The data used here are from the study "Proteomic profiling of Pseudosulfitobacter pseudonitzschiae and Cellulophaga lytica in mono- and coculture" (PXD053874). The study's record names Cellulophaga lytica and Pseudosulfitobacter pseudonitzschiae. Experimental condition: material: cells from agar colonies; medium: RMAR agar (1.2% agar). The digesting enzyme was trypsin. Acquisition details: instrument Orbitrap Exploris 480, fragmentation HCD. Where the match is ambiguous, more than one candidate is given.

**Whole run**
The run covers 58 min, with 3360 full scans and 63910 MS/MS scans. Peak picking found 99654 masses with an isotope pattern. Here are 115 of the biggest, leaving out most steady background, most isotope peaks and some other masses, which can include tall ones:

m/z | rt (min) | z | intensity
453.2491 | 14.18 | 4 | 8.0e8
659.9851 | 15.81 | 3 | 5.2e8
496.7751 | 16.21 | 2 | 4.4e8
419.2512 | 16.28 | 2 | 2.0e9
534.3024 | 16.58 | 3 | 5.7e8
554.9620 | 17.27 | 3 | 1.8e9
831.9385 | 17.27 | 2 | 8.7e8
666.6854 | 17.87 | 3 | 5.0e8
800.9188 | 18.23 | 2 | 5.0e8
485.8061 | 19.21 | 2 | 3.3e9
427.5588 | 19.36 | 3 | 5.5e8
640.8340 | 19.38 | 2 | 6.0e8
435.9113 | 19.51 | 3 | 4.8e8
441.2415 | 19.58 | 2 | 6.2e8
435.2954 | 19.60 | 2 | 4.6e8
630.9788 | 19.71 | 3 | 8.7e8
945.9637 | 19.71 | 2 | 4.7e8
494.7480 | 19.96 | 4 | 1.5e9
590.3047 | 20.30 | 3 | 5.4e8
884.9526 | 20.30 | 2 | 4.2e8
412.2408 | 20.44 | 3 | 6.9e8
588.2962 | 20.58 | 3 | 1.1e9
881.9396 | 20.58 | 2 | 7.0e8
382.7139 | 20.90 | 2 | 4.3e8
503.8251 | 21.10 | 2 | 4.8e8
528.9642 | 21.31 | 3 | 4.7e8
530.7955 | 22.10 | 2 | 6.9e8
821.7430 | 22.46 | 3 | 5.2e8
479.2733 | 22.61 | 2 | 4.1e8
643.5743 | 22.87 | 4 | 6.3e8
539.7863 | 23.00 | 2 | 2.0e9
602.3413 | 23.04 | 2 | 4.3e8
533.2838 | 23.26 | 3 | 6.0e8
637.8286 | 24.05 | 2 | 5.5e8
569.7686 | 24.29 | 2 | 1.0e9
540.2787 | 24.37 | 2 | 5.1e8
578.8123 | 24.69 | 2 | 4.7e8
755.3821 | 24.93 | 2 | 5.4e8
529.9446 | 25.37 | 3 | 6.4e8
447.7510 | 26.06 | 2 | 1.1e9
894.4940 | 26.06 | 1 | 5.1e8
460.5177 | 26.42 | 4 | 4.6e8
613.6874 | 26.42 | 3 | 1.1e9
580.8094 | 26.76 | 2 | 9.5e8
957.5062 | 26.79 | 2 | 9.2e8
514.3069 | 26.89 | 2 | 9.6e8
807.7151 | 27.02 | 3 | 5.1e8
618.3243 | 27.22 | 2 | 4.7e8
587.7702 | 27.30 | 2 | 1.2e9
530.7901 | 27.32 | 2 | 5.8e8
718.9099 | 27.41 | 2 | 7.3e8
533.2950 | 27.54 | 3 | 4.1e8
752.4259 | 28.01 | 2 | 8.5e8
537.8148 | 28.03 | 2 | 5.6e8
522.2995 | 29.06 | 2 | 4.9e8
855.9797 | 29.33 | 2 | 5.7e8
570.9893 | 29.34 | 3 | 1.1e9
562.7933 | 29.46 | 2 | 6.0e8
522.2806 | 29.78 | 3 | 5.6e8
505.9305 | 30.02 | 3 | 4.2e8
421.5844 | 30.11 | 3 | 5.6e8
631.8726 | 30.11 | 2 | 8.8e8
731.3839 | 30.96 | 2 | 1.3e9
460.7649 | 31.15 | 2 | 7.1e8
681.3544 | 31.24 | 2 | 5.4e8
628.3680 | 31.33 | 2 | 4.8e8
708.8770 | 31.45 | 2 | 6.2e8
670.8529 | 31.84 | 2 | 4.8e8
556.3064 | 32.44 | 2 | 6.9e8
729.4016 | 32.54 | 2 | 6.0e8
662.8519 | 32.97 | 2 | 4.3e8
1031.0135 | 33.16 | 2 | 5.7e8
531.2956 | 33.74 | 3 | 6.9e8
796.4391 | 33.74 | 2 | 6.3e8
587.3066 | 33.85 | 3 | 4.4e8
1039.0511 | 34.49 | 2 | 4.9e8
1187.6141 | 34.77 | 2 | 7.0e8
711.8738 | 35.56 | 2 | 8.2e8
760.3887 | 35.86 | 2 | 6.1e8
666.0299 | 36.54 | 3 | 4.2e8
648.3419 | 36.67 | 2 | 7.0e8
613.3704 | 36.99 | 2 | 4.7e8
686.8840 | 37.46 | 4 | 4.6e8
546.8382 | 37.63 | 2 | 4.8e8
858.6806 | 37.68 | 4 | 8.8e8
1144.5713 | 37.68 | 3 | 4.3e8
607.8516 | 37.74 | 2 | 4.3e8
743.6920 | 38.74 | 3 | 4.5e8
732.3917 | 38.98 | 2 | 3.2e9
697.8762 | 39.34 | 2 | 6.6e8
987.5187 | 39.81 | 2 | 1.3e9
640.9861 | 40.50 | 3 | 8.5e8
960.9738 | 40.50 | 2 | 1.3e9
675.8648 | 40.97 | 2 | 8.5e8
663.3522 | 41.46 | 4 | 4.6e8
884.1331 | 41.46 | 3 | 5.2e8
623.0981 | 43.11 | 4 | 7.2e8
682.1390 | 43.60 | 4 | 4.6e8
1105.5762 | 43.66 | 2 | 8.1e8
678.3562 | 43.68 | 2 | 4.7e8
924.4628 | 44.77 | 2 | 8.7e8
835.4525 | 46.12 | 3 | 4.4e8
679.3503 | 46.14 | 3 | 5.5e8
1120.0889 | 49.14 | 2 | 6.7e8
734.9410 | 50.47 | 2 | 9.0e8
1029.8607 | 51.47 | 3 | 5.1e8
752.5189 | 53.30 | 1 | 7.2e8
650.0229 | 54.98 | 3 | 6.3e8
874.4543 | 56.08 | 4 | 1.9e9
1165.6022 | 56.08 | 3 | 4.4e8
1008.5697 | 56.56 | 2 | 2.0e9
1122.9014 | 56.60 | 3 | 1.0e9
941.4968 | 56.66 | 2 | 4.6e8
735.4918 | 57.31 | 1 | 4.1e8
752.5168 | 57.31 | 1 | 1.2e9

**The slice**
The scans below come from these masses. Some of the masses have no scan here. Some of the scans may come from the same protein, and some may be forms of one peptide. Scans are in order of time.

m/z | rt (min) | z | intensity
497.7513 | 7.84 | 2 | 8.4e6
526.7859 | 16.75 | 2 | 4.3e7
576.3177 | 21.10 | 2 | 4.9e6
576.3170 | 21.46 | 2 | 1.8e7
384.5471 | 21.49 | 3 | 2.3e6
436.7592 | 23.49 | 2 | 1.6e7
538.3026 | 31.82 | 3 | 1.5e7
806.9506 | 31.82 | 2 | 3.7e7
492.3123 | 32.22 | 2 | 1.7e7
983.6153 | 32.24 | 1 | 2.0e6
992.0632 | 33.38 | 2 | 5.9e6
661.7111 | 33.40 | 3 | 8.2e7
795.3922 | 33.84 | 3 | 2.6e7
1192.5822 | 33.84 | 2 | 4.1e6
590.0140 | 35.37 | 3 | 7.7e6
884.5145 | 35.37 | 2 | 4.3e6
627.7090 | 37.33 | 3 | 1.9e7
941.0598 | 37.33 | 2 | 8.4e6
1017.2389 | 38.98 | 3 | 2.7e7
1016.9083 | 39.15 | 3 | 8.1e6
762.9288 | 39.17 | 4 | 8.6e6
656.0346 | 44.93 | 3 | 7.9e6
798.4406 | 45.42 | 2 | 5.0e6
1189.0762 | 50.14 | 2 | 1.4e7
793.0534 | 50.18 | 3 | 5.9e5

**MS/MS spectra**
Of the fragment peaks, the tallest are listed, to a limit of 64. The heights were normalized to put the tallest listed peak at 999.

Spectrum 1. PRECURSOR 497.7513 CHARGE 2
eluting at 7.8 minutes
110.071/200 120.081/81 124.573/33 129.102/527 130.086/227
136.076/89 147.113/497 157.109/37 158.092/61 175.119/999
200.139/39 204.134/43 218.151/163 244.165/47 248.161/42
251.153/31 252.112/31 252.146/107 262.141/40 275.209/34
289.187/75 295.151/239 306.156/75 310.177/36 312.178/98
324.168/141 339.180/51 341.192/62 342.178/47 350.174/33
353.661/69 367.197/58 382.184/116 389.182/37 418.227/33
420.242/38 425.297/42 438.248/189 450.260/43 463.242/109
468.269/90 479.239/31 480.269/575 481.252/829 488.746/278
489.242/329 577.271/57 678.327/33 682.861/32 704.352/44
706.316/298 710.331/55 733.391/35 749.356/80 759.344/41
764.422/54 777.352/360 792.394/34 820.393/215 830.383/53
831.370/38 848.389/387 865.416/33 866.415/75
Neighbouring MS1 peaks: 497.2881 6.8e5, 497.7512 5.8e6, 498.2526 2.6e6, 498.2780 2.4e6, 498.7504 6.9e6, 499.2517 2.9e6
First choice: QRYEEAAK
Assignment confidence: 99%
From: ATPase AAA-2 domain protein (Celly_2413, F0RHG4)
Peak labels: 147.113 is y1 | 218.151 is y2 | 289.187 is y3 | 418.227 is y4 | 710.331 is y6 | 577.271 is b4 | 706.316 is b5 | 353.661 is b5++ | 777.352 is b6 | 389.182 is b6++ | 848.389 is b7 | 129.102 is y1-H2O | 130.086 is y1-NH3 | 200.139 is y2-H2O | 759.344 is b6-H2O | 830.383 is b7-H2O | 831.370 is b7-NH3 | 749.356 is a6 | 820.393 is a7 | 488.746 is prec-H2O++ | 489.242 is prec-NH3++ | 136.076 is immonium Y

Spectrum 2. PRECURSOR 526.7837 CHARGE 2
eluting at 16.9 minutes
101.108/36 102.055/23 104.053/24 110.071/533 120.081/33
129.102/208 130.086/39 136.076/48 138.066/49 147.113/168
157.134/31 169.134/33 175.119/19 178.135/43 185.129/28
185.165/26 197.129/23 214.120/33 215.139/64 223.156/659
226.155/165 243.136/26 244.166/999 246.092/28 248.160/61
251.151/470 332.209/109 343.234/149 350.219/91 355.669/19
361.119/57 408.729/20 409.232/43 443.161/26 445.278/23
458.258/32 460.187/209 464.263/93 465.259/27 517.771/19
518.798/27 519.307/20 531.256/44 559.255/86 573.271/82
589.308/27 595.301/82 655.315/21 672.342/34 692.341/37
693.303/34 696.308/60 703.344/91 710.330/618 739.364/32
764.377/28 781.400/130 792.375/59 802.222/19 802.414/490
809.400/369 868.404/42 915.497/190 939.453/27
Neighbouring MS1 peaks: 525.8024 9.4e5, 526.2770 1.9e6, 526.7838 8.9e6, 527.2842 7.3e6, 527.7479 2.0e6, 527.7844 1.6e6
First choice: HIVNMDVPK
Assignment confidence: 99%
From: ATPase AAA-2 domain protein (Celly_2413, F0RHG4)
Peak labels: 147.113 is y1 | 244.166 is y2 | 343.234 is y3 | 458.258 is y4 | 703.344 is y6 | 802.414 is y7 | 915.497 is y8 | 251.151 is b2 | 350.219 is b3 | 464.263 is b4 | 595.301 is b5 | 710.330 is b6 | 355.669 is b6++ | 809.400 is b7 | 129.102 is y1-H2O | 130.086 is y1-NH3 | 226.155 is y2-H2O | 332.209 is b3-H2O | 693.303 is b6-NH3 | 792.375 is b7-NH3 | 223.156 is a2 | 781.400 is a7 | 169.134 is int VP-CO | 197.129 is int VP | 214.120 is int VN | 246.092 is int NM | 361.119 is int NMD | 460.187 is int VNMD | 101.108 is immonium K | 104.053 is immonium M | 110.071 is immonium H

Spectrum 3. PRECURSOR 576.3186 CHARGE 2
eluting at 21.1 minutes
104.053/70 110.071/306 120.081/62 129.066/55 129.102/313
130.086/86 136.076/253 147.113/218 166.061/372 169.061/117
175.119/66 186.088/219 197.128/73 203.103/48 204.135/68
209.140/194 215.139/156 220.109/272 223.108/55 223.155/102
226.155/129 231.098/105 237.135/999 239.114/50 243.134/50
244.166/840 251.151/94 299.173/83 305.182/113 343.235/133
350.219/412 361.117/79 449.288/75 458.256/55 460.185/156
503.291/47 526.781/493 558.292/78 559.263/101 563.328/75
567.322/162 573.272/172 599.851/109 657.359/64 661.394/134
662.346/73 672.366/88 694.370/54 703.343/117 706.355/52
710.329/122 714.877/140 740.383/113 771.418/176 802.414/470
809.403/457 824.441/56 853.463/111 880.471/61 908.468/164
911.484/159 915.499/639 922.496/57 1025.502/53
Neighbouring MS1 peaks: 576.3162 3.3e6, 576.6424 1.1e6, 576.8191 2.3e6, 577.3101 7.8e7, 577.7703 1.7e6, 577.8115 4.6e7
Relative to scan 2, the neutral mass is about 99.07 Da heavier. The peaks in common include that scan's y1, y2, y3, y6, y7 and y8. Moved by the same mass: scan 2's b2 to 350.219 (b3 here), b3 to 449.288 (b4 here), b4 to 563.328 (b5 here), b5 to 694.370 (b6 here), b6 to 809.403 (b7 here).
First choice: VHIVNMDVPK
Assignment confidence: 99%
From: ATPase AAA-2 domain protein (Celly_2413, F0RHG4)
Peak labels: 147.113 is y1 | 244.166 is y2 | 343.235 is y3 | 703.343 is y6 | 802.414 is y7 | 915.499 is y8 | 526.781 is y9++ | 237.135 is b2 | 350.219 is b3 | 449.288 is b4 | 563.328 is b5 | 694.370 is b6 | 809.403 is b7 | 908.468 is b8 | 129.102 is y1-H2O | 130.086 is y1-NH3 | 226.155 is y2-H2O | 209.140 is a2 | 880.471 is a8 | 197.128 is int VP | 223.155 is int HI-CO | 251.151 is int HI | 361.117 is int NMD | 460.185 is int VNMD | 104.053 is immonium M | 110.071 is immonium H

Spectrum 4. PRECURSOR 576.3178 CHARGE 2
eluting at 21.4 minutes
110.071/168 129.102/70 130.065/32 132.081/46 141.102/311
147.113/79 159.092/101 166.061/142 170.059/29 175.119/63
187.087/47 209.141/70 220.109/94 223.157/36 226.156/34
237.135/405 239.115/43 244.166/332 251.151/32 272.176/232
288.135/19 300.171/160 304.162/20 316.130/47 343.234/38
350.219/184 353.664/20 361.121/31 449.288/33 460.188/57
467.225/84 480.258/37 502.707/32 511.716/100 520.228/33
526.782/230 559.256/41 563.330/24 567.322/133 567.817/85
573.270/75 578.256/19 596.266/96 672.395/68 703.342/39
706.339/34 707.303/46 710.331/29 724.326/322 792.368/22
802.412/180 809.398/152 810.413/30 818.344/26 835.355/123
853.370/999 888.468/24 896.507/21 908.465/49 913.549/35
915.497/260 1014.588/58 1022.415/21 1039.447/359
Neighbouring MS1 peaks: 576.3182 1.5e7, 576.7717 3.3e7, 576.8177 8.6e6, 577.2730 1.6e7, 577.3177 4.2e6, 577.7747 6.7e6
The same precursor as scan 3 and at about the same time. The peaks in common include that scan's b8, y1, y2, y3, y6, y7, y8 and y9++.
First choice: VHIVNMDVPK
Assignment confidence: 99%
From: ATPase AAA-2 domain protein (Celly_2413, F0RHG4)
Peak labels: 147.113 is y1 | 244.166 is y2 | 343.234 is y3 | 703.342 is y6 | 802.412 is y7 | 915.497 is y8 | 526.782 is y9++ | 237.135 is b2 | 350.219 is b3 | 449.288 is b4 | 563.330 is b5 | 809.398 is b7 | 908.465 is b8 | 129.102 is y1-H2O | 226.156 is y2-H2O | 792.368 is b7-NH3 | 209.141 is a2 | 460.188 is int VNMD | 110.071 is immonium H
Looks chimeric with: IWEQEYER, charge 2, m/z 576.77; its peaks: 175.119 is y1 | 300.171 is b2 | 304.162 is y2 | 467.225 is y3 | 596.266 is y4 | 724.326 is y5 | 853.370 is y6 | 1039.447 is y7

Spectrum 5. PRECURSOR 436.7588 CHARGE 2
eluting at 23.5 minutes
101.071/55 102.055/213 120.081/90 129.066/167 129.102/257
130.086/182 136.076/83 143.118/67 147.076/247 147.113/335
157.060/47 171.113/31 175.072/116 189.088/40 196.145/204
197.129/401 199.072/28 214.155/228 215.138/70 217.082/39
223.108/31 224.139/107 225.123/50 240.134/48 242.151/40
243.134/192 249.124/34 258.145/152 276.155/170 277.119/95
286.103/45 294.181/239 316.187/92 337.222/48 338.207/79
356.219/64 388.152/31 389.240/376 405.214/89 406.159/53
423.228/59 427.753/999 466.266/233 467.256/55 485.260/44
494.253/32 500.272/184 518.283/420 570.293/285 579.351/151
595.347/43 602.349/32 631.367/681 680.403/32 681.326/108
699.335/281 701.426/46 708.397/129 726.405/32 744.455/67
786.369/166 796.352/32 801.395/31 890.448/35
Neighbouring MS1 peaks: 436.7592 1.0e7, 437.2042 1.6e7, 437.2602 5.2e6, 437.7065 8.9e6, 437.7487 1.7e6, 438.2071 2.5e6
First choice: QILELEK
Assignment confidence: 50%
Other contenders: QLIEIEK, probability 50%
Mass alone cannot separate the I and L versions.
From: ATPase AAA-2 domain protein (Celly_2413, F0RHG4)
Peak labels (best match): 147.113 is y1 | 276.155 is y2 | 389.240 is y3 | 518.283 is y4 | 631.367 is y5 | 316.187 is y5++ | 744.455 is y6 | 242.151 is b2 | 726.405 is b6 | 129.102 is y1-H2O | 130.086 is y1-NH3 | 258.145 is y2-H2O | 500.272 is y4-H2O | 224.139 is b2-H2O | 225.123 is b2-NH3 | 337.222 is b3-H2O | 338.207 is b3-NH3 | 466.266 is b4-H2O | 579.351 is b5-H2O | 708.397 is b6-H2O | 101.071 is a1 | 214.155 is a2 | 427.753 is prec-H2O++ | 215.138 is int LE-CO | 243.134 is int LE | 356.219 is int ILE | 485.260 is int LELE | 102.055 is immonium E
Looks chimeric with: SSEFEFK, charge 2, m/z 437.20; its peaks: 175.072 is b2 | 294.181 is y2 | 423.228 is y3 | 570.293 is y4 | 699.335 is y5 | 786.369 is y6

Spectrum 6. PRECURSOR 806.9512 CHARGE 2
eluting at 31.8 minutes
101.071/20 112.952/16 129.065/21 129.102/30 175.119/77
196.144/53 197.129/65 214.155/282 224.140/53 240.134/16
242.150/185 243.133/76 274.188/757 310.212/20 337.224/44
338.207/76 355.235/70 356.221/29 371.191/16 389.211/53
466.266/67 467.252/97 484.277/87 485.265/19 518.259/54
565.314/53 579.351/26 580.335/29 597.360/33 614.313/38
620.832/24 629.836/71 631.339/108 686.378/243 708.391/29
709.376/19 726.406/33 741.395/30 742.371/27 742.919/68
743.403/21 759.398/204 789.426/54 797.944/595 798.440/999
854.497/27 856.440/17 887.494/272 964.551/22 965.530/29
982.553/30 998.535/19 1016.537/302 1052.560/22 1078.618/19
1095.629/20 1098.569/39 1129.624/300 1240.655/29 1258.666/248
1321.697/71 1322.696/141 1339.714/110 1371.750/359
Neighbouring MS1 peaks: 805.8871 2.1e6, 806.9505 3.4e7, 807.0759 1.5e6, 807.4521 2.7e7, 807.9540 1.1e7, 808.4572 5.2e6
First choice: QILELEKQLEDVR
Assignment confidence: 99%
From: ATPase AAA-2 domain protein (Celly_2413, F0RHG4)
Peak labels: 175.119 is y1 | 274.188 is y2 | 389.211 is y3 | 518.259 is y4 | 631.339 is y5 | 759.398 is y6 | 887.494 is y7 | 1016.537 is y8 | 1129.624 is y9 | 565.314 is y9++ | 1258.666 is y10 | 629.836 is y10++ | 1371.750 is y11 | 686.378 is y11++ | 742.919 is y12++ | 242.150 is b2 | 355.235 is b3 | 484.277 is b4 | 597.360 is b5 | 726.406 is b6 | 854.497 is b7 | 982.553 is b8 | 1339.714 is b11 | 614.313 is y5-NH3 | 741.395 is y6-H2O | 742.371 is y6-NH3 | 998.535 is y8-H2O | 1240.655 is y10-H2O | 620.832 is y10-H2O++ | 224.140 is b2-H2O | 337.224 is b3-H2O | 338.207 is b3-NH3 | 466.266 is b4-H2O | 467.252 is b4-NH3 | 579.351 is b5-H2O | 580.335 is b5-NH3 | 708.391 is b6-H2O | 709.376 is b6-NH3 | 964.551 is b8-H2O | 965.530 is b8-NH3 | 1078.618 is b9-NH3 | 1321.697 is b11-H2O | 1322.696 is b11-NH3 | 101.071 is a1 | 214.155 is a2 | 797.944 is prec-H2O++ | 798.440 is prec-NH3++ | 243.133 is int LE | 371.191 is int QLE

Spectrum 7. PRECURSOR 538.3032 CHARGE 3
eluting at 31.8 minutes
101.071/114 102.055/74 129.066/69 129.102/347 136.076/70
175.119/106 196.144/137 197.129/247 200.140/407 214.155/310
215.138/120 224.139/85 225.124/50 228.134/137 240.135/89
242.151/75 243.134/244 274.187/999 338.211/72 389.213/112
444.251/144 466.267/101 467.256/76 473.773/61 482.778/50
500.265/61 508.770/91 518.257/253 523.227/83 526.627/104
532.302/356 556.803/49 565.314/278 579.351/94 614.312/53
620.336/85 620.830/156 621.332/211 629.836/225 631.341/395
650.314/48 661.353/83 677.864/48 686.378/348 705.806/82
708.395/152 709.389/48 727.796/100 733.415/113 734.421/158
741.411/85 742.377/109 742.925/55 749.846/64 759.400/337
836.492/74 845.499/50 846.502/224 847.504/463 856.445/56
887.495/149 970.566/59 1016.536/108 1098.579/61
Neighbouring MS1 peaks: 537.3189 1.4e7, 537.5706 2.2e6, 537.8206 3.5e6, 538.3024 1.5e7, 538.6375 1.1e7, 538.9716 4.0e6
The same neutral mass as scan 6, in a different charge state and at about the same time. Shared peaks include that scan's y5, y6, y7, y8, y9++, y10++, y11++ and y12++.
First choice: QILELEKQLEDVR
Assignment confidence: 99%
From: ATPase AAA-2 domain protein (Celly_2413, F0RHG4)
Peak labels: 175.119 is y1 | 274.187 is y2 | 389.213 is y3 | 518.257 is y4 | 631.341 is y5 | 759.400 is y6 | 887.495 is y7 | 444.251 is y7++ | 1016.536 is y8 | 508.770 is y8++ | 565.314 is y9++ | 629.836 is y10++ | 686.378 is y11++ | 742.925 is y12++ | 242.151 is b2 | 614.312 is y5-NH3 | 742.377 is y6-NH3 | 556.803 is y9-NH3++ | 620.830 is y10-H2O++ | 677.864 is y11-NH3++ | 224.139 is b2-H2O | 225.124 is b2-NH3 | 338.211 is b3-NH3 | 466.267 is b4-H2O | 579.351 is b5-H2O | 708.395 is b6-H2O | 836.492 is b7-H2O | 482.778 is b8-H2O++ | 661.353 is b11-H2O++ | 101.071 is a1 | 214.155 is a2 | 532.302 is prec-H2O+++ | 215.138 is int LE-CO | 243.134 is int LE | 102.055 is immonium E | 621.332 is y10-H2O++ isotope

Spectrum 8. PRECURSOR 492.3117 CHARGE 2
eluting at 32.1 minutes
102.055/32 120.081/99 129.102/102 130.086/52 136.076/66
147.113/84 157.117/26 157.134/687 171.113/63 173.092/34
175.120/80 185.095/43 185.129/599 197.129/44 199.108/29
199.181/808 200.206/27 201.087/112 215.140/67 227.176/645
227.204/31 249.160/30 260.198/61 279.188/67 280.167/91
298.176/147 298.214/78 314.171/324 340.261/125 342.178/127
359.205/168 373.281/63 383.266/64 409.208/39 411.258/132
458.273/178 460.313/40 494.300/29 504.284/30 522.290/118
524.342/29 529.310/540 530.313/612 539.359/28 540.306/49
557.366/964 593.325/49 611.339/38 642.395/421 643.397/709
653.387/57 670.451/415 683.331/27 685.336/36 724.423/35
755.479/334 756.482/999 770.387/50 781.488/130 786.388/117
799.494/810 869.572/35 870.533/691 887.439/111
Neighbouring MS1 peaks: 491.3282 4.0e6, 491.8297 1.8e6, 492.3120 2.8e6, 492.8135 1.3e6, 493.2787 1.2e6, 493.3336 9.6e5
First choice: LAELPSLIK
Assignment confidence: 99%
From: ATPase AAA-2 domain protein (Celly_2413, F0RHG4)
Peak labels: 147.113 is y1 | 260.198 is y2 | 373.281 is y3 | 460.313 is y4 | 557.366 is y5 | 279.188 is y5++ | 670.451 is y6 | 799.494 is y7 | 870.533 is y8 | 185.129 is b2 | 314.171 is b3 | 611.339 is b6 | 724.423 is b7 | 129.102 is y1-H2O | 130.086 is y1-NH3 | 539.359 is y5-H2O | 781.488 is y7-H2O | 593.325 is b6-H2O | 157.134 is a2 | 280.167 is int LPS-H2O | 298.176 is int LPS | 411.258 is int LPSL | 102.055 is immonium E
Looks chimeric with: LIILAVPSR, charge 2, m/z 491.33; its peaks: 175.120 is y1 | 227.176 is b2 | 340.261 is b3 | 359.205 is y3 | 458.273 is y4 | 529.310 is y5 | 642.395 is y6 | 755.479 is y7

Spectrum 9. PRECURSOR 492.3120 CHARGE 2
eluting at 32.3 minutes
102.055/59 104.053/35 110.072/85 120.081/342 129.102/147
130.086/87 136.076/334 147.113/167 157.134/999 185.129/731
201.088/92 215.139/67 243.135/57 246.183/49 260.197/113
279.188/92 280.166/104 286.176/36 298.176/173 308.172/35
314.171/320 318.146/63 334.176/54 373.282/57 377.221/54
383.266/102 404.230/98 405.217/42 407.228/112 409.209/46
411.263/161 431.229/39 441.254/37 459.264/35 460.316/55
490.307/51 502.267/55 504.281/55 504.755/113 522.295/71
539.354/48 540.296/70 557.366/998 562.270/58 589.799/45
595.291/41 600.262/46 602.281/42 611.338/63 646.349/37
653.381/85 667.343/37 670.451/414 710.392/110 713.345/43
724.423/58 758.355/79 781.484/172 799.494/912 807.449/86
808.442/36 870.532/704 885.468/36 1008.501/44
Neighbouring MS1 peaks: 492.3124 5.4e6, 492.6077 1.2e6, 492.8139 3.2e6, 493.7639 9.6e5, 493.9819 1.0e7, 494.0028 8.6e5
Same precursor as scan 8 and at about the same time. The peaks in common include that scan's y2, y3, y4, y5, y5++, y6, y7 and y8.
First choice: LAELPSLIK
Assignment confidence: 99%
From: ATPase AAA-2 domain protein (Celly_2413, F0RHG4)
Peak labels: 147.113 is y1 | 260.197 is y2 | 373.282 is y3 | 460.316 is y4 | 557.366 is y5 | 279.188 is y5++ | 670.451 is y6 | 799.494 is y7 | 870.532 is y8 | 185.129 is b2 | 314.171 is b3 | 611.338 is b6 | 724.423 is b7 | 129.102 is y1-H2O | 130.086 is y1-NH3 | 539.354 is y5-H2O | 781.484 is y7-H2O | 157.134 is a2 | 286.176 is a3 | 201.088 is int AE | 215.139 is int EL-CO | 243.135 is int EL | 280.166 is int LPS-H2O | 298.176 is int LPS | 411.263 is int LPSL | 102.055 is immonium E

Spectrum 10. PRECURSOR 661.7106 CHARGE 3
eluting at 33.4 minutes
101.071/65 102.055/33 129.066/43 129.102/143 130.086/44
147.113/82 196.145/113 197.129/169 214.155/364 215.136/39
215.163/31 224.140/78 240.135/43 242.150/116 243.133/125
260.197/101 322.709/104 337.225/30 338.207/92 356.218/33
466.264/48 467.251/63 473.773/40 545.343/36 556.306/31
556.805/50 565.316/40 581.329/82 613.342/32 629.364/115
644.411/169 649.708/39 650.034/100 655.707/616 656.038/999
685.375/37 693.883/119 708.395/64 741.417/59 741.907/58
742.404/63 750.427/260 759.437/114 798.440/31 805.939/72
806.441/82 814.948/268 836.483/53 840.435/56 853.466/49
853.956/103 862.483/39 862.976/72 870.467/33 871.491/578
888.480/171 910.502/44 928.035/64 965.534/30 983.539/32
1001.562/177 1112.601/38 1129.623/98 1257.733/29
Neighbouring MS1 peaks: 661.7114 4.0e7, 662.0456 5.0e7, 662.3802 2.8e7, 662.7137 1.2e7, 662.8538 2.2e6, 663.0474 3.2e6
Compared with scan 6, the neutral mass is about 370.22 Da heavier. Recurring here: that scan's b2. Moved by the same mass: scan 6's y1 to 545.343 (y4 here), y2 to 644.411 (y5 here), y3 to 759.437 (y6 here), y4 to 888.480 (y7 here), y5 to 1001.562 (y8 here).
First choice: QILELEKQLEDVRELK
Assignment confidence: 99%
From: ATPase AAA-2 domain protein (Celly_2413, F0RHG4)
Peak labels: 147.113 is y1 | 260.197 is y2 | 545.343 is y4 | 644.411 is y5 | 322.709 is y5++ | 759.437 is y6 | 888.480 is y7 | 1001.562 is y8 | 1129.623 is y9 | 565.316 is y9++ | 629.364 is y10++ | 693.883 is y11++ | 750.427 is y12++ | 814.948 is y13++ | 871.491 is y14++ | 581.329 is y14+++ | 928.035 is y15++ | 242.150 is b2 | 129.102 is y1-H2O | 130.086 is y1-NH3 | 742.404 is y6-NH3 | 870.467 is y7-H2O | 1112.601 is y9-NH3 | 556.306 is y9-H2O++ | 556.805 is y9-NH3++ | 685.375 is y11-NH3++ | 741.907 is y12-NH3++ | 805.939 is y13-H2O++ | 806.441 is y13-NH3++ | 862.483 is y14-H2O++ | 862.976 is y14-NH3++ | 224.140 is b2-H2O | 337.225 is b3-H2O | 338.207 is b3-NH3 | 466.264 is b4-H2O | 467.251 is b4-NH3 | 708.395 is b6-H2O | 836.483 is b7-H2O | 965.534 is b8-NH3 | 853.466 is b14-H2O++ | 853.956 is b14-NH3++ | 910.502 is b15-NH3++ | 101.071 is a1 | 214.155 is a2 | 655.707 is prec-H2O+++ | 656.038 is prec-NH3+++ | 243.133 is int LE | 356.218 is int ILE | 102.055 is immonium E

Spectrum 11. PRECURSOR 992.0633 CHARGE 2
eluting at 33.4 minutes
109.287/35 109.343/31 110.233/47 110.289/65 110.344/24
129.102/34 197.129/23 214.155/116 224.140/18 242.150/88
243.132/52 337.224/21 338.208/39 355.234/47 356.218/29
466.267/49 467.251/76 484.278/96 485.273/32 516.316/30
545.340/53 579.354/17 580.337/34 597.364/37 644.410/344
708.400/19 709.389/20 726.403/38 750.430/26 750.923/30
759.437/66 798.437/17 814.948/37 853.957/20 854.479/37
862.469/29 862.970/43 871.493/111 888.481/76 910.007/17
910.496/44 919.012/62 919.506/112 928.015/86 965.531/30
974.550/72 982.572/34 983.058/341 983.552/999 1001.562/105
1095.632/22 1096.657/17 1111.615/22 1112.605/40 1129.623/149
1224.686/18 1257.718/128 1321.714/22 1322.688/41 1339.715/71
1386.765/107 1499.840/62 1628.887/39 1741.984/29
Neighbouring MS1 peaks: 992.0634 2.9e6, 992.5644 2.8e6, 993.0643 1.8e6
Same neutral mass as scan 10, at another charge and at about the same time. Recurring here: that scan's y5, y6, y7, y8, y9, y12++, y13++ and y14++.
First choice: QILELEKQLEDVRELK
Assignment confidence: 99%
From: ATPase AAA-2 domain protein (Celly_2413, F0RHG4)
Peak labels: 545.340 is y4 | 644.410 is y5 | 759.437 is y6 | 888.481 is y7 | 1001.562 is y8 | 1129.623 is y9 | 1257.718 is y10 | 1386.765 is y11 | 1499.840 is y12 | 750.430 is y12++ | 1628.887 is y13 | 814.948 is y13++ | 1741.984 is y14 | 871.493 is y14++ | 242.150 is b2 | 355.234 is b3 | 484.278 is b4 | 597.364 is b5 | 726.403 is b6 | 982.572 is b8 | 1095.632 is b9 | 1224.686 is b10 | 1339.715 is b11 | 862.469 is b14++ | 919.012 is b15++ | 129.102 is y1-H2O | 1111.615 is y9-H2O | 1112.605 is y9-NH3 | 862.970 is y14-NH3++ | 919.506 is y15-NH3++ | 224.140 is b2-H2O | 337.224 is b3-H2O | 338.208 is b3-NH3 | 466.267 is b4-H2O | 467.251 is b4-NH3 | 579.354 is b5-H2O | 580.337 is b5-NH3 | 708.400 is b6-H2O | 709.389 is b6-NH3 | 965.531 is b8-NH3 | 1321.714 is b11-H2O | 1322.688 is b11-NH3 | 853.957 is b14-NH3++ | 910.007 is b15-H2O++ | 910.496 is b15-NH3++ | 214.155 is a2 | 983.058 is prec-H2O++ | 983.552 is prec-NH3++ | 243.132 is int LE | 356.218 is int ILE

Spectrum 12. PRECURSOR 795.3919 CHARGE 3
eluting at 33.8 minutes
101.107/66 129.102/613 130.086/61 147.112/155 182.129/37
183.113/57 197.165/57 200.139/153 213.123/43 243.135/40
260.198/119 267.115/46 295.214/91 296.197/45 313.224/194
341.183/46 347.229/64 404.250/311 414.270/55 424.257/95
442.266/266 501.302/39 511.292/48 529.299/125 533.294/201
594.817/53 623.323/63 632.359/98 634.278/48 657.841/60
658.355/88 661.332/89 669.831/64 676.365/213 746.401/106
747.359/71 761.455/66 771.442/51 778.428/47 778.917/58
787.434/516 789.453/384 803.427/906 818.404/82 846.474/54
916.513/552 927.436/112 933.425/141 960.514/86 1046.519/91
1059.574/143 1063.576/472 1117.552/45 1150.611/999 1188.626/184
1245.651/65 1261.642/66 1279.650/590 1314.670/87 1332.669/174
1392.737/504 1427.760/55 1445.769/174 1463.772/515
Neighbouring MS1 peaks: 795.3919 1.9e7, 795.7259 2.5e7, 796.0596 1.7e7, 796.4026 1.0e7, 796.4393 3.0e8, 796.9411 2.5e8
First choice: YMTDRFLPDKAIDALDEAGSR
Assignment confidence: 90%
From: ATPase AAA-2 domain protein (Celly_2413, F0RHG4)
Peak labels: 634.278 is y6 | 747.359 is y7 | 818.404 is y8 | 933.425 is y9 | 1046.519 is y10 | 1117.552 is y11 | 1245.651 is y12 | 623.323 is y12++ | 927.436 is b7 | 669.831 is b11++ | 267.115 is a2 | 101.107 is immonium K

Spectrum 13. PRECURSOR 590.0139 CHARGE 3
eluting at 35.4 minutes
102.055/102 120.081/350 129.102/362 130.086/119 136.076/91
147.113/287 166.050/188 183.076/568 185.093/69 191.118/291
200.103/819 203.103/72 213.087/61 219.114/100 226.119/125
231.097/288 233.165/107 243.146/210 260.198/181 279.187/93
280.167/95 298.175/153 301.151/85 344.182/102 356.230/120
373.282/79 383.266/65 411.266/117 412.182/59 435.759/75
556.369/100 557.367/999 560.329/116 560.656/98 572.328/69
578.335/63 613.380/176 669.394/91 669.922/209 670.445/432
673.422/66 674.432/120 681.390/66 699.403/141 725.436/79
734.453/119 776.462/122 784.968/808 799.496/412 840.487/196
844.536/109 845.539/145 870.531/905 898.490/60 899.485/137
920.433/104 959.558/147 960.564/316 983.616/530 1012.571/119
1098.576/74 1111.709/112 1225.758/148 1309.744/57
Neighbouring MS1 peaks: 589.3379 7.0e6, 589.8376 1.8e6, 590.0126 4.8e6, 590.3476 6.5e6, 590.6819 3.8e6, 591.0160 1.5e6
Against scan 9, this peptide measures about 784.41 Da heavier. The peaks in common include scan 9's y1, y2, y3, y5, y5++, y6, y7 and y8. Moved by the same mass: scan 9's b3 to 1098.576 (b10 here).
First choice: AQTEINKLAELPSLIK
Assignment confidence: 99%
From: ATPase AAA-2 domain protein (Celly_2413, F0RHG4)
Peak labels: 147.113 is y1 | 260.198 is y2 | 373.282 is y3 | 557.367 is y5 | 279.187 is y5++ | 670.445 is y6 | 799.496 is y7 | 870.531 is y8 | 983.616 is y9 | 1111.709 is y10 | 1225.758 is y11 | 613.380 is y11++ | 669.922 is y12++ | 784.968 is y14++ | 200.103 is b2 | 301.151 is b3 | 1098.576 is b10 | 129.102 is y1-H2O | 130.086 is y1-NH3 | 725.436 is y13-H2O++ | 776.462 is y14-NH3++ | 840.487 is y15-NH3++ | 183.076 is b2-NH3 | 412.182 is b4-H2O | 185.093 is int PS | 203.103 is int TE-CO | 213.087 is int TE-H2O | 231.097 is int TE | 243.146 is int NK | 280.167 is int LPS-H2O | 298.175 is int LPS | 344.182 is int TEI | 356.230 is int INK | 102.055 is immonium E

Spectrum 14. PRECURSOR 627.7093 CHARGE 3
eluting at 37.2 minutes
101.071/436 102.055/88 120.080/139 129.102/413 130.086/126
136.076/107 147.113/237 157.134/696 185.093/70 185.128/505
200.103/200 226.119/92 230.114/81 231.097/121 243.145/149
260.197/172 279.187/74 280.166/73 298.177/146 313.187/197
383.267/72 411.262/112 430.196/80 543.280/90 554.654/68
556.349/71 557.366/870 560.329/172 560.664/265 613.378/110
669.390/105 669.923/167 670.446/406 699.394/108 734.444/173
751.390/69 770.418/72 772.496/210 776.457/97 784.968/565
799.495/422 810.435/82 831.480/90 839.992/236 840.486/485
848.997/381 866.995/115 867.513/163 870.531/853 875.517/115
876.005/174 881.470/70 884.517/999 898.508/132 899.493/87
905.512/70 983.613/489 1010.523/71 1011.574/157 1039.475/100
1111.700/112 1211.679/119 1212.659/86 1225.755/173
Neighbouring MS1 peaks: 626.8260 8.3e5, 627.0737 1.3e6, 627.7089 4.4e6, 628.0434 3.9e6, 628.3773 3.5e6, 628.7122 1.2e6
Relative to scan 13, the neutral mass is about 113.09 Da heavier. The peaks in common include scan 13's y7, y8, y9, y10, y11, y11++, y12++ and y14++. Moved by the same mass: scan 13's b2 to 313.187 (b3 here), b10 to 1211.679 (b11 here).
First choice: IAQTEINKLAELPSLIK
Assignment confidence: 99%
From: ATPase AAA-2 domain protein (Celly_2413, F0RHG4)
Peak labels: 147.113 is y1 | 260.197 is y2 | 557.366 is y5 | 279.187 is y5++ | 670.446 is y6 | 799.495 is y7 | 870.531 is y8 | 983.613 is y9 | 1111.700 is y10 | 1225.755 is y11 | 613.378 is y11++ | 669.923 is y12++ | 734.444 is y13++ | 784.968 is y14++ | 848.997 is y15++ | 884.517 is y16++ | 185.128 is b2 | 313.187 is b3 | 543.280 is b5 | 898.508 is b8 | 1011.574 is b9 | 1211.679 is b11 | 129.102 is y1-H2O | 130.086 is y1-NH3 | 776.457 is y14-NH3++ | 839.992 is y15-H2O++ | 840.486 is y15-NH3++ | 875.517 is y16-H2O++ | 876.005 is y16-NH3++ | 881.470 is b8-NH3 | 157.134 is a2 | 185.093 is int PS | 200.103 is int AQ | 230.114 is int QT | 231.097 is int TE | 243.145 is int NK | 280.166 is int LPS-H2O | 298.177 is int LPS | 411.262 is int LPSL | 430.196 is int AQTE | 101.071 is immonium Q | 102.055 is immonium E

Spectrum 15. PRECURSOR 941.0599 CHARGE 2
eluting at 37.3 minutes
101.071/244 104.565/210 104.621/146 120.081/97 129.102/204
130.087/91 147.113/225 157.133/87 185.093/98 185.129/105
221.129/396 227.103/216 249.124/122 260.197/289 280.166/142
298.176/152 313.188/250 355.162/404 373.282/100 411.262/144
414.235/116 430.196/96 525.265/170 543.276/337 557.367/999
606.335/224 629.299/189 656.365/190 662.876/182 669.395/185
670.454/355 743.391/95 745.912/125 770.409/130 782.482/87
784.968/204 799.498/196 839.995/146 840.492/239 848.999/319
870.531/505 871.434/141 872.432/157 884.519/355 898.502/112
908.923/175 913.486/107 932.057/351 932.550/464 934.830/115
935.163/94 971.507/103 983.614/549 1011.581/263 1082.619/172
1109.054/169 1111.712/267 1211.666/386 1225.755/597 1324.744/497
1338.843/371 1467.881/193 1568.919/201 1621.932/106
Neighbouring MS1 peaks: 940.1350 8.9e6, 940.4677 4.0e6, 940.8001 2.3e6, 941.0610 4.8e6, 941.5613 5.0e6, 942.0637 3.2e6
The same neutral mass as scan 14, in a different charge state and at about the same time. The peaks in common include scan 14's y7, y8, y9, y10, y11, y14++, y15++ and y16++.
First choice: IAQTEINKLAELPSLIK
Assignment confidence: 99%
From: ATPase AAA-2 domain protein (Celly_2413, F0RHG4)
Peak labels: 147.113 is y1 | 260.197 is y2 | 373.282 is y3 | 557.367 is y5 | 670.454 is y6 | 799.498 is y7 | 870.531 is y8 | 983.614 is y9 | 1111.712 is y10 | 1225.755 is y11 | 1338.843 is y12 | 1467.881 is y13 | 1568.919 is y14 | 784.968 is y14++ | 848.999 is y15++ | 884.519 is y16++ | 185.129 is b2 | 313.188 is b3 | 414.235 is b4 | 543.276 is b5 | 656.365 is b6 | 770.409 is b7 | 898.502 is b8 | 1011.581 is b9 | 1082.619 is b10 | 1211.666 is b11 | 606.335 is b11++ | 1324.744 is b12 | 662.876 is b12++ | 1621.932 is b15 | 129.102 is y1-H2O | 130.087 is y1-NH3 | 839.995 is y15-H2O++ | 840.492 is y15-NH3++ | 525.265 is b5-H2O | 745.912 is b14-H2O++ | 157.133 is a2 | 932.057 is prec-H2O++ | 932.550 is prec-NH3++ | 185.093 is int PS | 280.166 is int LPS-H2O | 298.176 is int LPS | 411.262 is int LPSL | 430.196 is int AQTE | 101.071 is immonium Q

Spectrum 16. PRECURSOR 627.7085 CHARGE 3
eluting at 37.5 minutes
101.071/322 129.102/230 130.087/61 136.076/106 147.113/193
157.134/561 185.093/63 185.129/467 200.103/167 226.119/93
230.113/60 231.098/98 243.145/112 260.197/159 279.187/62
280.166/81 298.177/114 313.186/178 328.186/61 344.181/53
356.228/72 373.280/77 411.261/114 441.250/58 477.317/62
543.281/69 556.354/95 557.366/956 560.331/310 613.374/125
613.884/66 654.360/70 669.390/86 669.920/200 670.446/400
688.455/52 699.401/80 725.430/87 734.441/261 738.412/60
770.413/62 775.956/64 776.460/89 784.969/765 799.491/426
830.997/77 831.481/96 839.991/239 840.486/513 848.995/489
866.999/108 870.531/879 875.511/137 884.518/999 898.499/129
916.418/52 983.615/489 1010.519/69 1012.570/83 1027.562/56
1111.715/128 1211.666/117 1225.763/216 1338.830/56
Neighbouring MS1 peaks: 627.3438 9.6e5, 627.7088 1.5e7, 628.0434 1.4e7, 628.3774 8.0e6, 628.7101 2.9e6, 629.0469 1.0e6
Same neutral mass as scan 15, at another charge and at about the same time. Recurring here: scan 15's y8, y9, y10, y11, y12, y14++, y15++ and y16++.
First choice: IAQTEINKLAELPSLIK
Assignment confidence: 99%
From: ATPase AAA-2 domain protein (Celly_2413, F0RHG4)
Peak labels: 147.113 is y1 | 260.197 is y2 | 373.280 is y3 | 557.366 is y5 | 279.187 is y5++ | 670.446 is y6 | 799.491 is y7 | 870.531 is y8 | 983.615 is y9 | 1111.715 is y10 | 556.354 is y10++ | 1225.763 is y11 | 613.374 is y11++ | 1338.830 is y12 | 669.920 is y12++ | 734.441 is y13++ | 784.969 is y14++ | 848.995 is y15++ | 884.518 is y16++ | 185.129 is b2 | 313.186 is b3 | 543.281 is b5 | 770.413 is b7 | 898.499 is b8 | 1211.666 is b11 | 129.102 is y1-H2O | 130.087 is y1-NH3 | 725.430 is y13-H2O++ | 775.956 is y14-H2O++ | 776.460 is y14-NH3++ | 839.991 is y15-H2O++ | 840.486 is y15-NH3++ | 875.511 is y16-H2O++ | 654.360 is b12-NH3++ | 157.134 is a2 | 185.093 is int PS | 200.103 is int AQ | 230.113 is int QT | 231.098 is int TE | 243.145 is int NK | 280.166 is int LPS-H2O | 298.177 is int LPS | 344.181 is int TEI | 356.228 is int INK | 411.261 is int LPSL | 101.071 is immonium Q

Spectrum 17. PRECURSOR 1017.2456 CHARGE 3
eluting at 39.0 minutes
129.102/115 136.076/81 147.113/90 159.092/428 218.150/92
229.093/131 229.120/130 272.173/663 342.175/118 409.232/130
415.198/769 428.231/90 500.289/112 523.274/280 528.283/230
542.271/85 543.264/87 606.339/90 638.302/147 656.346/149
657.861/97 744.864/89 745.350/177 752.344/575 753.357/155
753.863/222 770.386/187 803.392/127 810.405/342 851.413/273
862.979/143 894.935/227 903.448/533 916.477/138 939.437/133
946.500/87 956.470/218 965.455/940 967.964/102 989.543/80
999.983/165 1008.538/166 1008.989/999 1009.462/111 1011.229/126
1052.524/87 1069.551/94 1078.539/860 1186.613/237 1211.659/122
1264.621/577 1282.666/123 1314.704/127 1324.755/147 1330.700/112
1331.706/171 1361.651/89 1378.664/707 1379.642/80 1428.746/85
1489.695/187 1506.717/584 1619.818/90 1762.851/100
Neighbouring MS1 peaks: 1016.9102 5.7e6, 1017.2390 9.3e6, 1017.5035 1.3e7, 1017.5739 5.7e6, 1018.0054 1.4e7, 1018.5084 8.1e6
First choice: IAQTEINKLAELPSLIKGNVIGQDDAVAK selected as M+1
Assignment confidence: 90%
From: ATPase AAA-2 domain protein (Celly_2413, F0RHG4)
Peak labels: 147.113 is y1 | 218.150 is y2 | 803.392 is y8 | 916.477 is y9 | 1186.613 is y12 | 1314.704 is y13 | 657.861 is y13++ | 862.979 is y17++ | 1211.659 is b11 | 606.339 is b11++ | 1324.755 is b12 | 129.102 is y1-H2O | 1011.229 is prec-NH3+++

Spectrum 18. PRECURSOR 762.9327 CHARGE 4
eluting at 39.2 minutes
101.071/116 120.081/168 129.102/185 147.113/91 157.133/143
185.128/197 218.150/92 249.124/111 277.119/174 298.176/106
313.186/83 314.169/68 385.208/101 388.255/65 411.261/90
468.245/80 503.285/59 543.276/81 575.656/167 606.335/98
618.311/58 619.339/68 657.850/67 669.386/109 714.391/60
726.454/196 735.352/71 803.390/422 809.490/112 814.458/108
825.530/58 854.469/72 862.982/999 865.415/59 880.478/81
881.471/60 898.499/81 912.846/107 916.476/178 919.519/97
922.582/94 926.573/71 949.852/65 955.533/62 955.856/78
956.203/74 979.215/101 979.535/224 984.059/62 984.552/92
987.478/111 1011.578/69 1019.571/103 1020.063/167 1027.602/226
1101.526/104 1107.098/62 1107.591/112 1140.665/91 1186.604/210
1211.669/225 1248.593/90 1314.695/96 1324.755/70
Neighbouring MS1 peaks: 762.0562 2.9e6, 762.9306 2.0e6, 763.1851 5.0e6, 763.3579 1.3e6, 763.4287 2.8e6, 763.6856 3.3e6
Relative to scan 14, this peptide measures about 1167.60 Da heavier. Shared peaks include scan 14's b2, b3, b5, b8, b9, b11 and y1. Moved by the same mass, divided by the ion's charge: that scan's y5++ to 862.982 (y17++ here).
First choice: IAQTEINKLAELPSLIKGNVIGQDDAVAK
Assignment confidence: 99%
From: ATPase AAA-2 domain protein (Celly_2413, F0RHG4)
Peak labels: 147.113 is y1 | 218.150 is y2 | 388.255 is y4 | 503.285 is y5 | 618.311 is y6 | 803.390 is y8 | 916.476 is y9 | 1186.604 is y12 | 1314.695 is y13 | 657.850 is y13++ | 714.391 is y14++ | 814.458 is y16++ | 862.982 is y17++ | 575.656 is y17+++ | 919.519 is y18++ | 984.059 is y19++ | 1019.571 is y20++ | 912.846 is y26+++ | 955.533 is y27+++ | 979.215 is y28+++ | 185.128 is b2 | 313.186 is b3 | 543.276 is b5 | 898.499 is b8 | 1011.578 is b9 | 1211.669 is b11 | 606.335 is b11++ | 1324.755 is b12 | 129.102 is y1-H2O | 854.469 is y17-NH3++ | 880.478 is b8-H2O | 881.471 is b8-NH3 | 157.133 is a2 | 298.176 is int LPS | 411.261 is int LPSL | 101.071 is immonium Q
Looks chimeric with: ALEALTTVPAQILGK, charge 2, m/z 762.96; its peaks: 314.169 is b3 | 385.208 is b4 | 726.454 is y7 | 926.573 is y9

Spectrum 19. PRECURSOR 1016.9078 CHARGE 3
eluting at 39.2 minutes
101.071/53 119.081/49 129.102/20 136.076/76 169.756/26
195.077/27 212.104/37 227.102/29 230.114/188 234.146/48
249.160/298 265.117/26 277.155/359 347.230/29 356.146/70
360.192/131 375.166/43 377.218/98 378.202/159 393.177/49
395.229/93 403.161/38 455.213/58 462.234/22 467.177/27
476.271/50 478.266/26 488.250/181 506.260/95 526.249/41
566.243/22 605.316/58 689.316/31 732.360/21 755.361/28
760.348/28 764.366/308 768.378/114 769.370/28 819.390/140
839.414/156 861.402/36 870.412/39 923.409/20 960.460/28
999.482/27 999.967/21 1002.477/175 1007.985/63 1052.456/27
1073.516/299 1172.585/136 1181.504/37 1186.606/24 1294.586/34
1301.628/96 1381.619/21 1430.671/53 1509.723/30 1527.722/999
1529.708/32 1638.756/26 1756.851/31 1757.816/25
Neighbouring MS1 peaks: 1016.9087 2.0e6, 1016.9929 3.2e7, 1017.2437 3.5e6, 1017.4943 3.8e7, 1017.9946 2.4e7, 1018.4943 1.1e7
First choice: IAQTEINKLAELPSLIKGNVIGQDDAVAK
Assignment confidence: 60%
Other contenders: something else, probability 40%
From: ATPase AAA-2 domain protein (Celly_2413, F0RHG4), if the peptide is right
Peak labels: 1186.606 is y12 | 129.102 is y1-H2O | 526.249 is b5-NH3 | 101.071 is immonium Q
Looks chimeric with: LYTQPEEVAYAYEELSK, charge 2, m/z 1016.99; its peaks: 234.146 is y2 | 277.155 is b2 | 347.230 is y3 | 378.202 is b3 | 476.271 is y4 | 506.260 is b4 | 605.316 is y5 | 732.360 is b6 | 768.378 is y6 | 839.414 is y7 | 861.402 is b7 | 1002.477 is y8 | 1073.516 is y9 | 1172.585 is y10 | 1301.628 is y11 | 1430.671 is y12 | 1527.722 is y13

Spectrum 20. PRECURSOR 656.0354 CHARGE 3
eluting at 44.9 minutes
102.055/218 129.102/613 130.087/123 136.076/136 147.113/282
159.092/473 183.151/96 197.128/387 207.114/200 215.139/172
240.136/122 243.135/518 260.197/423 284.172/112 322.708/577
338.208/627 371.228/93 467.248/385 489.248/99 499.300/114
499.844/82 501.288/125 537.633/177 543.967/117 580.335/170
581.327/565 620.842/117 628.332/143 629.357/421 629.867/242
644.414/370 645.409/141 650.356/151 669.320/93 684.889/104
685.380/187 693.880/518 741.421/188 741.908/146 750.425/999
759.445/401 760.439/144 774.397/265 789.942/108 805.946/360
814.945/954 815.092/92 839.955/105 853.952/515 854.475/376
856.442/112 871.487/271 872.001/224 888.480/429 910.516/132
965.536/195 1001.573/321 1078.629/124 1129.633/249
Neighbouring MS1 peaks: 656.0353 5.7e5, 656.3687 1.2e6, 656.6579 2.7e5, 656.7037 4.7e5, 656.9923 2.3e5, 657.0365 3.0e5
Against scan 10, this peptide measures about 17.03 Da lighter. Shared peaks include scan 10's y8, y9, y10++, y11++, y12++, y13++, y14++ and y14+++.
First choice: (-17.03)-QILELEKQLEDVRELK
Assignment confidence: 99%
From: ATPase AAA-2 domain protein (Celly_2413, F0RHG4)
Peak labels: 147.113 is y1 | 260.197 is y2 | 644.414 is y5 | 322.708 is y5++ | 759.445 is y6 | 888.480 is y7 | 1001.573 is y8 | 501.288 is y8++ | 1129.633 is y9 | 629.357 is y10++ | 693.880 is y11++ | 750.425 is y12++ | 814.945 is y13++ | 871.487 is y14++ | 581.327 is y14+++ | 338.208 is b3 | 467.248 is b4 | 580.335 is b5 | 965.536 is b8 | 1078.629 is b9 | 853.952 is b14++ | 129.102 is y1-H2O | 130.087 is y1-NH3 | 371.228 is y3-H2O | 741.421 is y6-H2O | 620.842 is y10-NH3++ | 684.889 is y11-H2O++ | 685.380 is y11-NH3++ | 741.908 is y12-NH3++ | 805.946 is y13-H2O++ | 207.114 is b2-H2O | 197.128 is a2 | 650.356 is prec-NH3+++ | 215.139 is int LE-CO | 243.135 is int LE | 102.055 is immonium E

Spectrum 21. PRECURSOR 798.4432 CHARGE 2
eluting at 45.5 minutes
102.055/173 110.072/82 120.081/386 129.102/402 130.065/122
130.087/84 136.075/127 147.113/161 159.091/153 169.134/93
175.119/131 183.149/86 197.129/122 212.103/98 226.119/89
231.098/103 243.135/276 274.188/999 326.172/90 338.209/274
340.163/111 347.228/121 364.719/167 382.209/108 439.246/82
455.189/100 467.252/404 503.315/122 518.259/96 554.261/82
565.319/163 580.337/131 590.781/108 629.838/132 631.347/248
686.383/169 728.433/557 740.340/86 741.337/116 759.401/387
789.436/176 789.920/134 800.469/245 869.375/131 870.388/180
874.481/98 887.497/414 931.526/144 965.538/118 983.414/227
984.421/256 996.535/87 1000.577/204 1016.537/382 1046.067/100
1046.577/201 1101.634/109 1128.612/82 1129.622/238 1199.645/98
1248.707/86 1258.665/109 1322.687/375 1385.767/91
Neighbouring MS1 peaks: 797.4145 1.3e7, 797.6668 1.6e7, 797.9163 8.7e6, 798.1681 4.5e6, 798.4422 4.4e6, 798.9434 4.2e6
Against scan 7, the neutral mass is about 17.02 Da lighter. The peaks in common include that scan's y4, y5, y6, y7, y8, y9++, y10++ and y11++.
First choice: (-17.03)-QILELEKQLEDVR
Assignment confidence: 90%
From: ATPase AAA-2 domain protein (Celly_2413, F0RHG4)
Peak labels: 175.119 is y1 | 274.188 is y2 | 518.259 is y4 | 631.347 is y5 | 759.401 is y6 | 887.497 is y7 | 1016.537 is y8 | 1129.622 is y9 | 565.319 is y9++ | 1258.665 is y10 | 629.838 is y10++ | 686.383 is y11++ | 338.209 is b3 | 467.252 is b4 | 580.337 is b5 | 965.538 is b8 | 1322.687 is b11 | 197.129 is a2 | 789.436 is prec-H2O++ | 789.920 is prec-NH3++ | 243.135 is int LE | 102.055 is immonium E

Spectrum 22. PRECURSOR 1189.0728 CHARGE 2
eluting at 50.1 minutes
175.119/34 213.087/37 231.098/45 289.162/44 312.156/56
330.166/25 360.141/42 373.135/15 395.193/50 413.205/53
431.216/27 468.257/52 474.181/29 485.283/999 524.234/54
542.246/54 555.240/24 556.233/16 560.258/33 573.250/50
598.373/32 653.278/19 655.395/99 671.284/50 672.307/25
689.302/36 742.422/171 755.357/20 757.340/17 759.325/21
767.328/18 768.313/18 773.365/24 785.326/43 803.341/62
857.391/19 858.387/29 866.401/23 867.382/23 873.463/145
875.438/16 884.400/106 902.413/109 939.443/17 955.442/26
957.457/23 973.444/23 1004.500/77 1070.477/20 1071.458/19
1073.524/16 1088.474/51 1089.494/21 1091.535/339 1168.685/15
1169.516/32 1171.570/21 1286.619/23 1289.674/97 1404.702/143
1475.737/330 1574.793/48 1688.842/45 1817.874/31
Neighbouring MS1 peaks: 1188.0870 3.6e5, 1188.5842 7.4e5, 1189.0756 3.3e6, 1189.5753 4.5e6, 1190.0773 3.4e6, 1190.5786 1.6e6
First choice: ETVTEENVADVVSMMSGIPVNR
Assignment confidence: 99%
From: ATPase AAA-2 domain protein (Celly_2413, F0RHG4)
Peak labels: 175.119 is y1 | 289.162 is y2 | 485.283 is y4 | 598.373 is y5 | 655.395 is y6 | 742.422 is y7 | 873.463 is y8 | 1004.500 is y9 | 1091.535 is y10 | 1289.674 is y12 | 1404.702 is y13 | 1475.737 is y14 | 1574.793 is y15 | 1688.842 is y16 | 1817.874 is y17 | 231.098 is b2 | 330.166 is b3 | 431.216 is b4 | 560.258 is b5 | 689.302 is b6 | 803.341 is b7 | 902.413 is b8 | 973.444 is b9 | 1088.474 is b10 | 1286.619 is b12 | 468.257 is y4-NH3 | 1073.524 is y10-H2O | 213.087 is b2-H2O | 312.156 is b3-H2O | 413.205 is b4-H2O | 542.246 is b5-H2O | 671.284 is b6-H2O | 785.326 is b7-H2O | 884.400 is b8-H2O | 955.442 is b9-H2O | 1070.477 is b10-H2O | 1071.458 is b10-NH3 | 360.141 is int TEE | 373.135 is int EEN | 474.181 is int TEEN

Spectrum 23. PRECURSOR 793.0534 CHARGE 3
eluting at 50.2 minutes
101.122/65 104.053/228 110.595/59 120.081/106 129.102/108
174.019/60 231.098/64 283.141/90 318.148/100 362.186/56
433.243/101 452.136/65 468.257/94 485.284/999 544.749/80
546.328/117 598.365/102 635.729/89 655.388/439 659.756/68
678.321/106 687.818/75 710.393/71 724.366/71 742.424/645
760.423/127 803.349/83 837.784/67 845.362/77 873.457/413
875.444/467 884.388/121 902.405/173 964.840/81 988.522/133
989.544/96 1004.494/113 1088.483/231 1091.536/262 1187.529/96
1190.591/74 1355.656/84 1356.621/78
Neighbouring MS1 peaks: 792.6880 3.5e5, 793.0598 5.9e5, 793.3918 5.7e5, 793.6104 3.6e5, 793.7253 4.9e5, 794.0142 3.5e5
Same neutral mass as scan 22, at another charge and at about the same time. The peaks in common include scan 22's b10, y4, y5, y6, y7, y8, y9 and y10.
First choice: ETVTEENVADVVSMMSGIPVNR
Assignment confidence: 99%
From: ATPase AAA-2 domain protein (Celly_2413, F0RHG4)
Peak labels: 485.284 is y4 | 598.365 is y5 | 655.388 is y6 | 742.424 is y7 | 873.457 is y8 | 1004.494 is y9 | 1091.536 is y10 | 1190.591 is y11 | 231.098 is b2 | 803.349 is b7 | 902.405 is b8 | 1088.483 is b10 | 1187.529 is b11 | 468.257 is y4-NH3 | 884.388 is b8-H2O | 1355.656 is b13-H2O | 1356.621 is b13-NH3 | 318.148 is int VSM | 104.053 is immonium M

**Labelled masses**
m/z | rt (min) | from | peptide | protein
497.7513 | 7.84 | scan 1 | QRYEEAAK | ATPase AAA-2 domain protein (F0RHG4)
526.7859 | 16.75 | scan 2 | HIVNMDVPK | ATPase AAA-2 domain protein (F0RHG4)
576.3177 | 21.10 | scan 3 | VHIVNMDVPK | ATPase AAA-2 domain protein (F0RHG4)
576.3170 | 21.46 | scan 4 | VHIVNMDVPK | ATPase AAA-2 domain protein (F0RHG4)
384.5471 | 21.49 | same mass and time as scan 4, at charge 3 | VHIVNMDVPK | ATPase AAA-2 domain protein (F0RHG4)
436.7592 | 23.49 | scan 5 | QILELEK (I or L uncertain) | ATPase AAA-2 domain protein (F0RHG4)
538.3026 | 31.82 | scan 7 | QILELEKQLEDVR | ATPase AAA-2 domain protein (F0RHG4)
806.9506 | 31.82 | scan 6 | QILELEKQLEDVR | ATPase AAA-2 domain protein (F0RHG4)
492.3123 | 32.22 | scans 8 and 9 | LAELPSLIK | ATPase AAA-2 domain protein (F0RHG4)
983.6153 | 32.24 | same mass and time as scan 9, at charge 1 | LAELPSLIK | ATPase AAA-2 domain protein (F0RHG4)
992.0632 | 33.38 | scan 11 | QILELEKQLEDVRELK | ATPase AAA-2 domain protein (F0RHG4)
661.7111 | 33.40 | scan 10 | QILELEKQLEDVRELK | ATPase AAA-2 domain protein (F0RHG4)
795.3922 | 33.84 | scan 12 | YMTDRFLPDKAIDALDEAGSR | ATPase AAA-2 domain protein (F0RHG4)
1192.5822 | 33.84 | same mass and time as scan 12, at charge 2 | YMTDRFLPDKAIDALDEAGSR | ATPase AAA-2 domain protein (F0RHG4)
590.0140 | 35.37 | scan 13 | AQTEINKLAELPSLIK | ATPase AAA-2 domain protein (F0RHG4)
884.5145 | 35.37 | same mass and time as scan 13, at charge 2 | AQTEINKLAELPSLIK | ATPase AAA-2 domain protein (F0RHG4)
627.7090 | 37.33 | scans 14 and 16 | IAQTEINKLAELPSLIK | ATPase AAA-2 domain protein (F0RHG4)
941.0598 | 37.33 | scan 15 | IAQTEINKLAELPSLIK | ATPase AAA-2 domain protein (F0RHG4)
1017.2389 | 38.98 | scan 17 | IAQTEINKLAELPSLIKGNVIGQDDAVAK selected as M+1 | ATPase AAA-2 domain protein (F0RHG4)
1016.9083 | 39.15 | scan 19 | IAQTEINKLAELPSLIKGNVIGQDDAVAK (uncertain) | ATPase AAA-2 domain protein (F0RHG4), if the peptide is right
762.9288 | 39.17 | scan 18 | IAQTEINKLAELPSLIKGNVIGQDDAVAK | ATPase AAA-2 domain protein (F0RHG4)
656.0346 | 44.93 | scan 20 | (-17.03)-QILELEKQLEDVRELK | ATPase AAA-2 domain protein (F0RHG4)
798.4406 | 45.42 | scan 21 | (-17.03)-QILELEKQLEDVR | ATPase AAA-2 domain protein (F0RHG4)
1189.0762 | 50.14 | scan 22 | ETVTEENVADVVSMMSGIPVNR | ATPase AAA-2 domain protein (F0RHG4)
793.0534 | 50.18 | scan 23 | ETVTEENVADVVSMMSGIPVNR | ATPase AAA-2 domain protein (F0RHG4)

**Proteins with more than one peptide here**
- Scans 1, 2, 3, 4, 5, 6, 7, 8, 9, 10, 11, 12, 13, 14, 15, 16, 17, 18, 20, 21, 22 and 23: 12 peptides of ATPase AAA-2 domain protein (Celly_2413, F0RHG4). These scans cover residues 413-459, 466-473 and 501-551 of its 850 residues. Scan 19 may belong here too.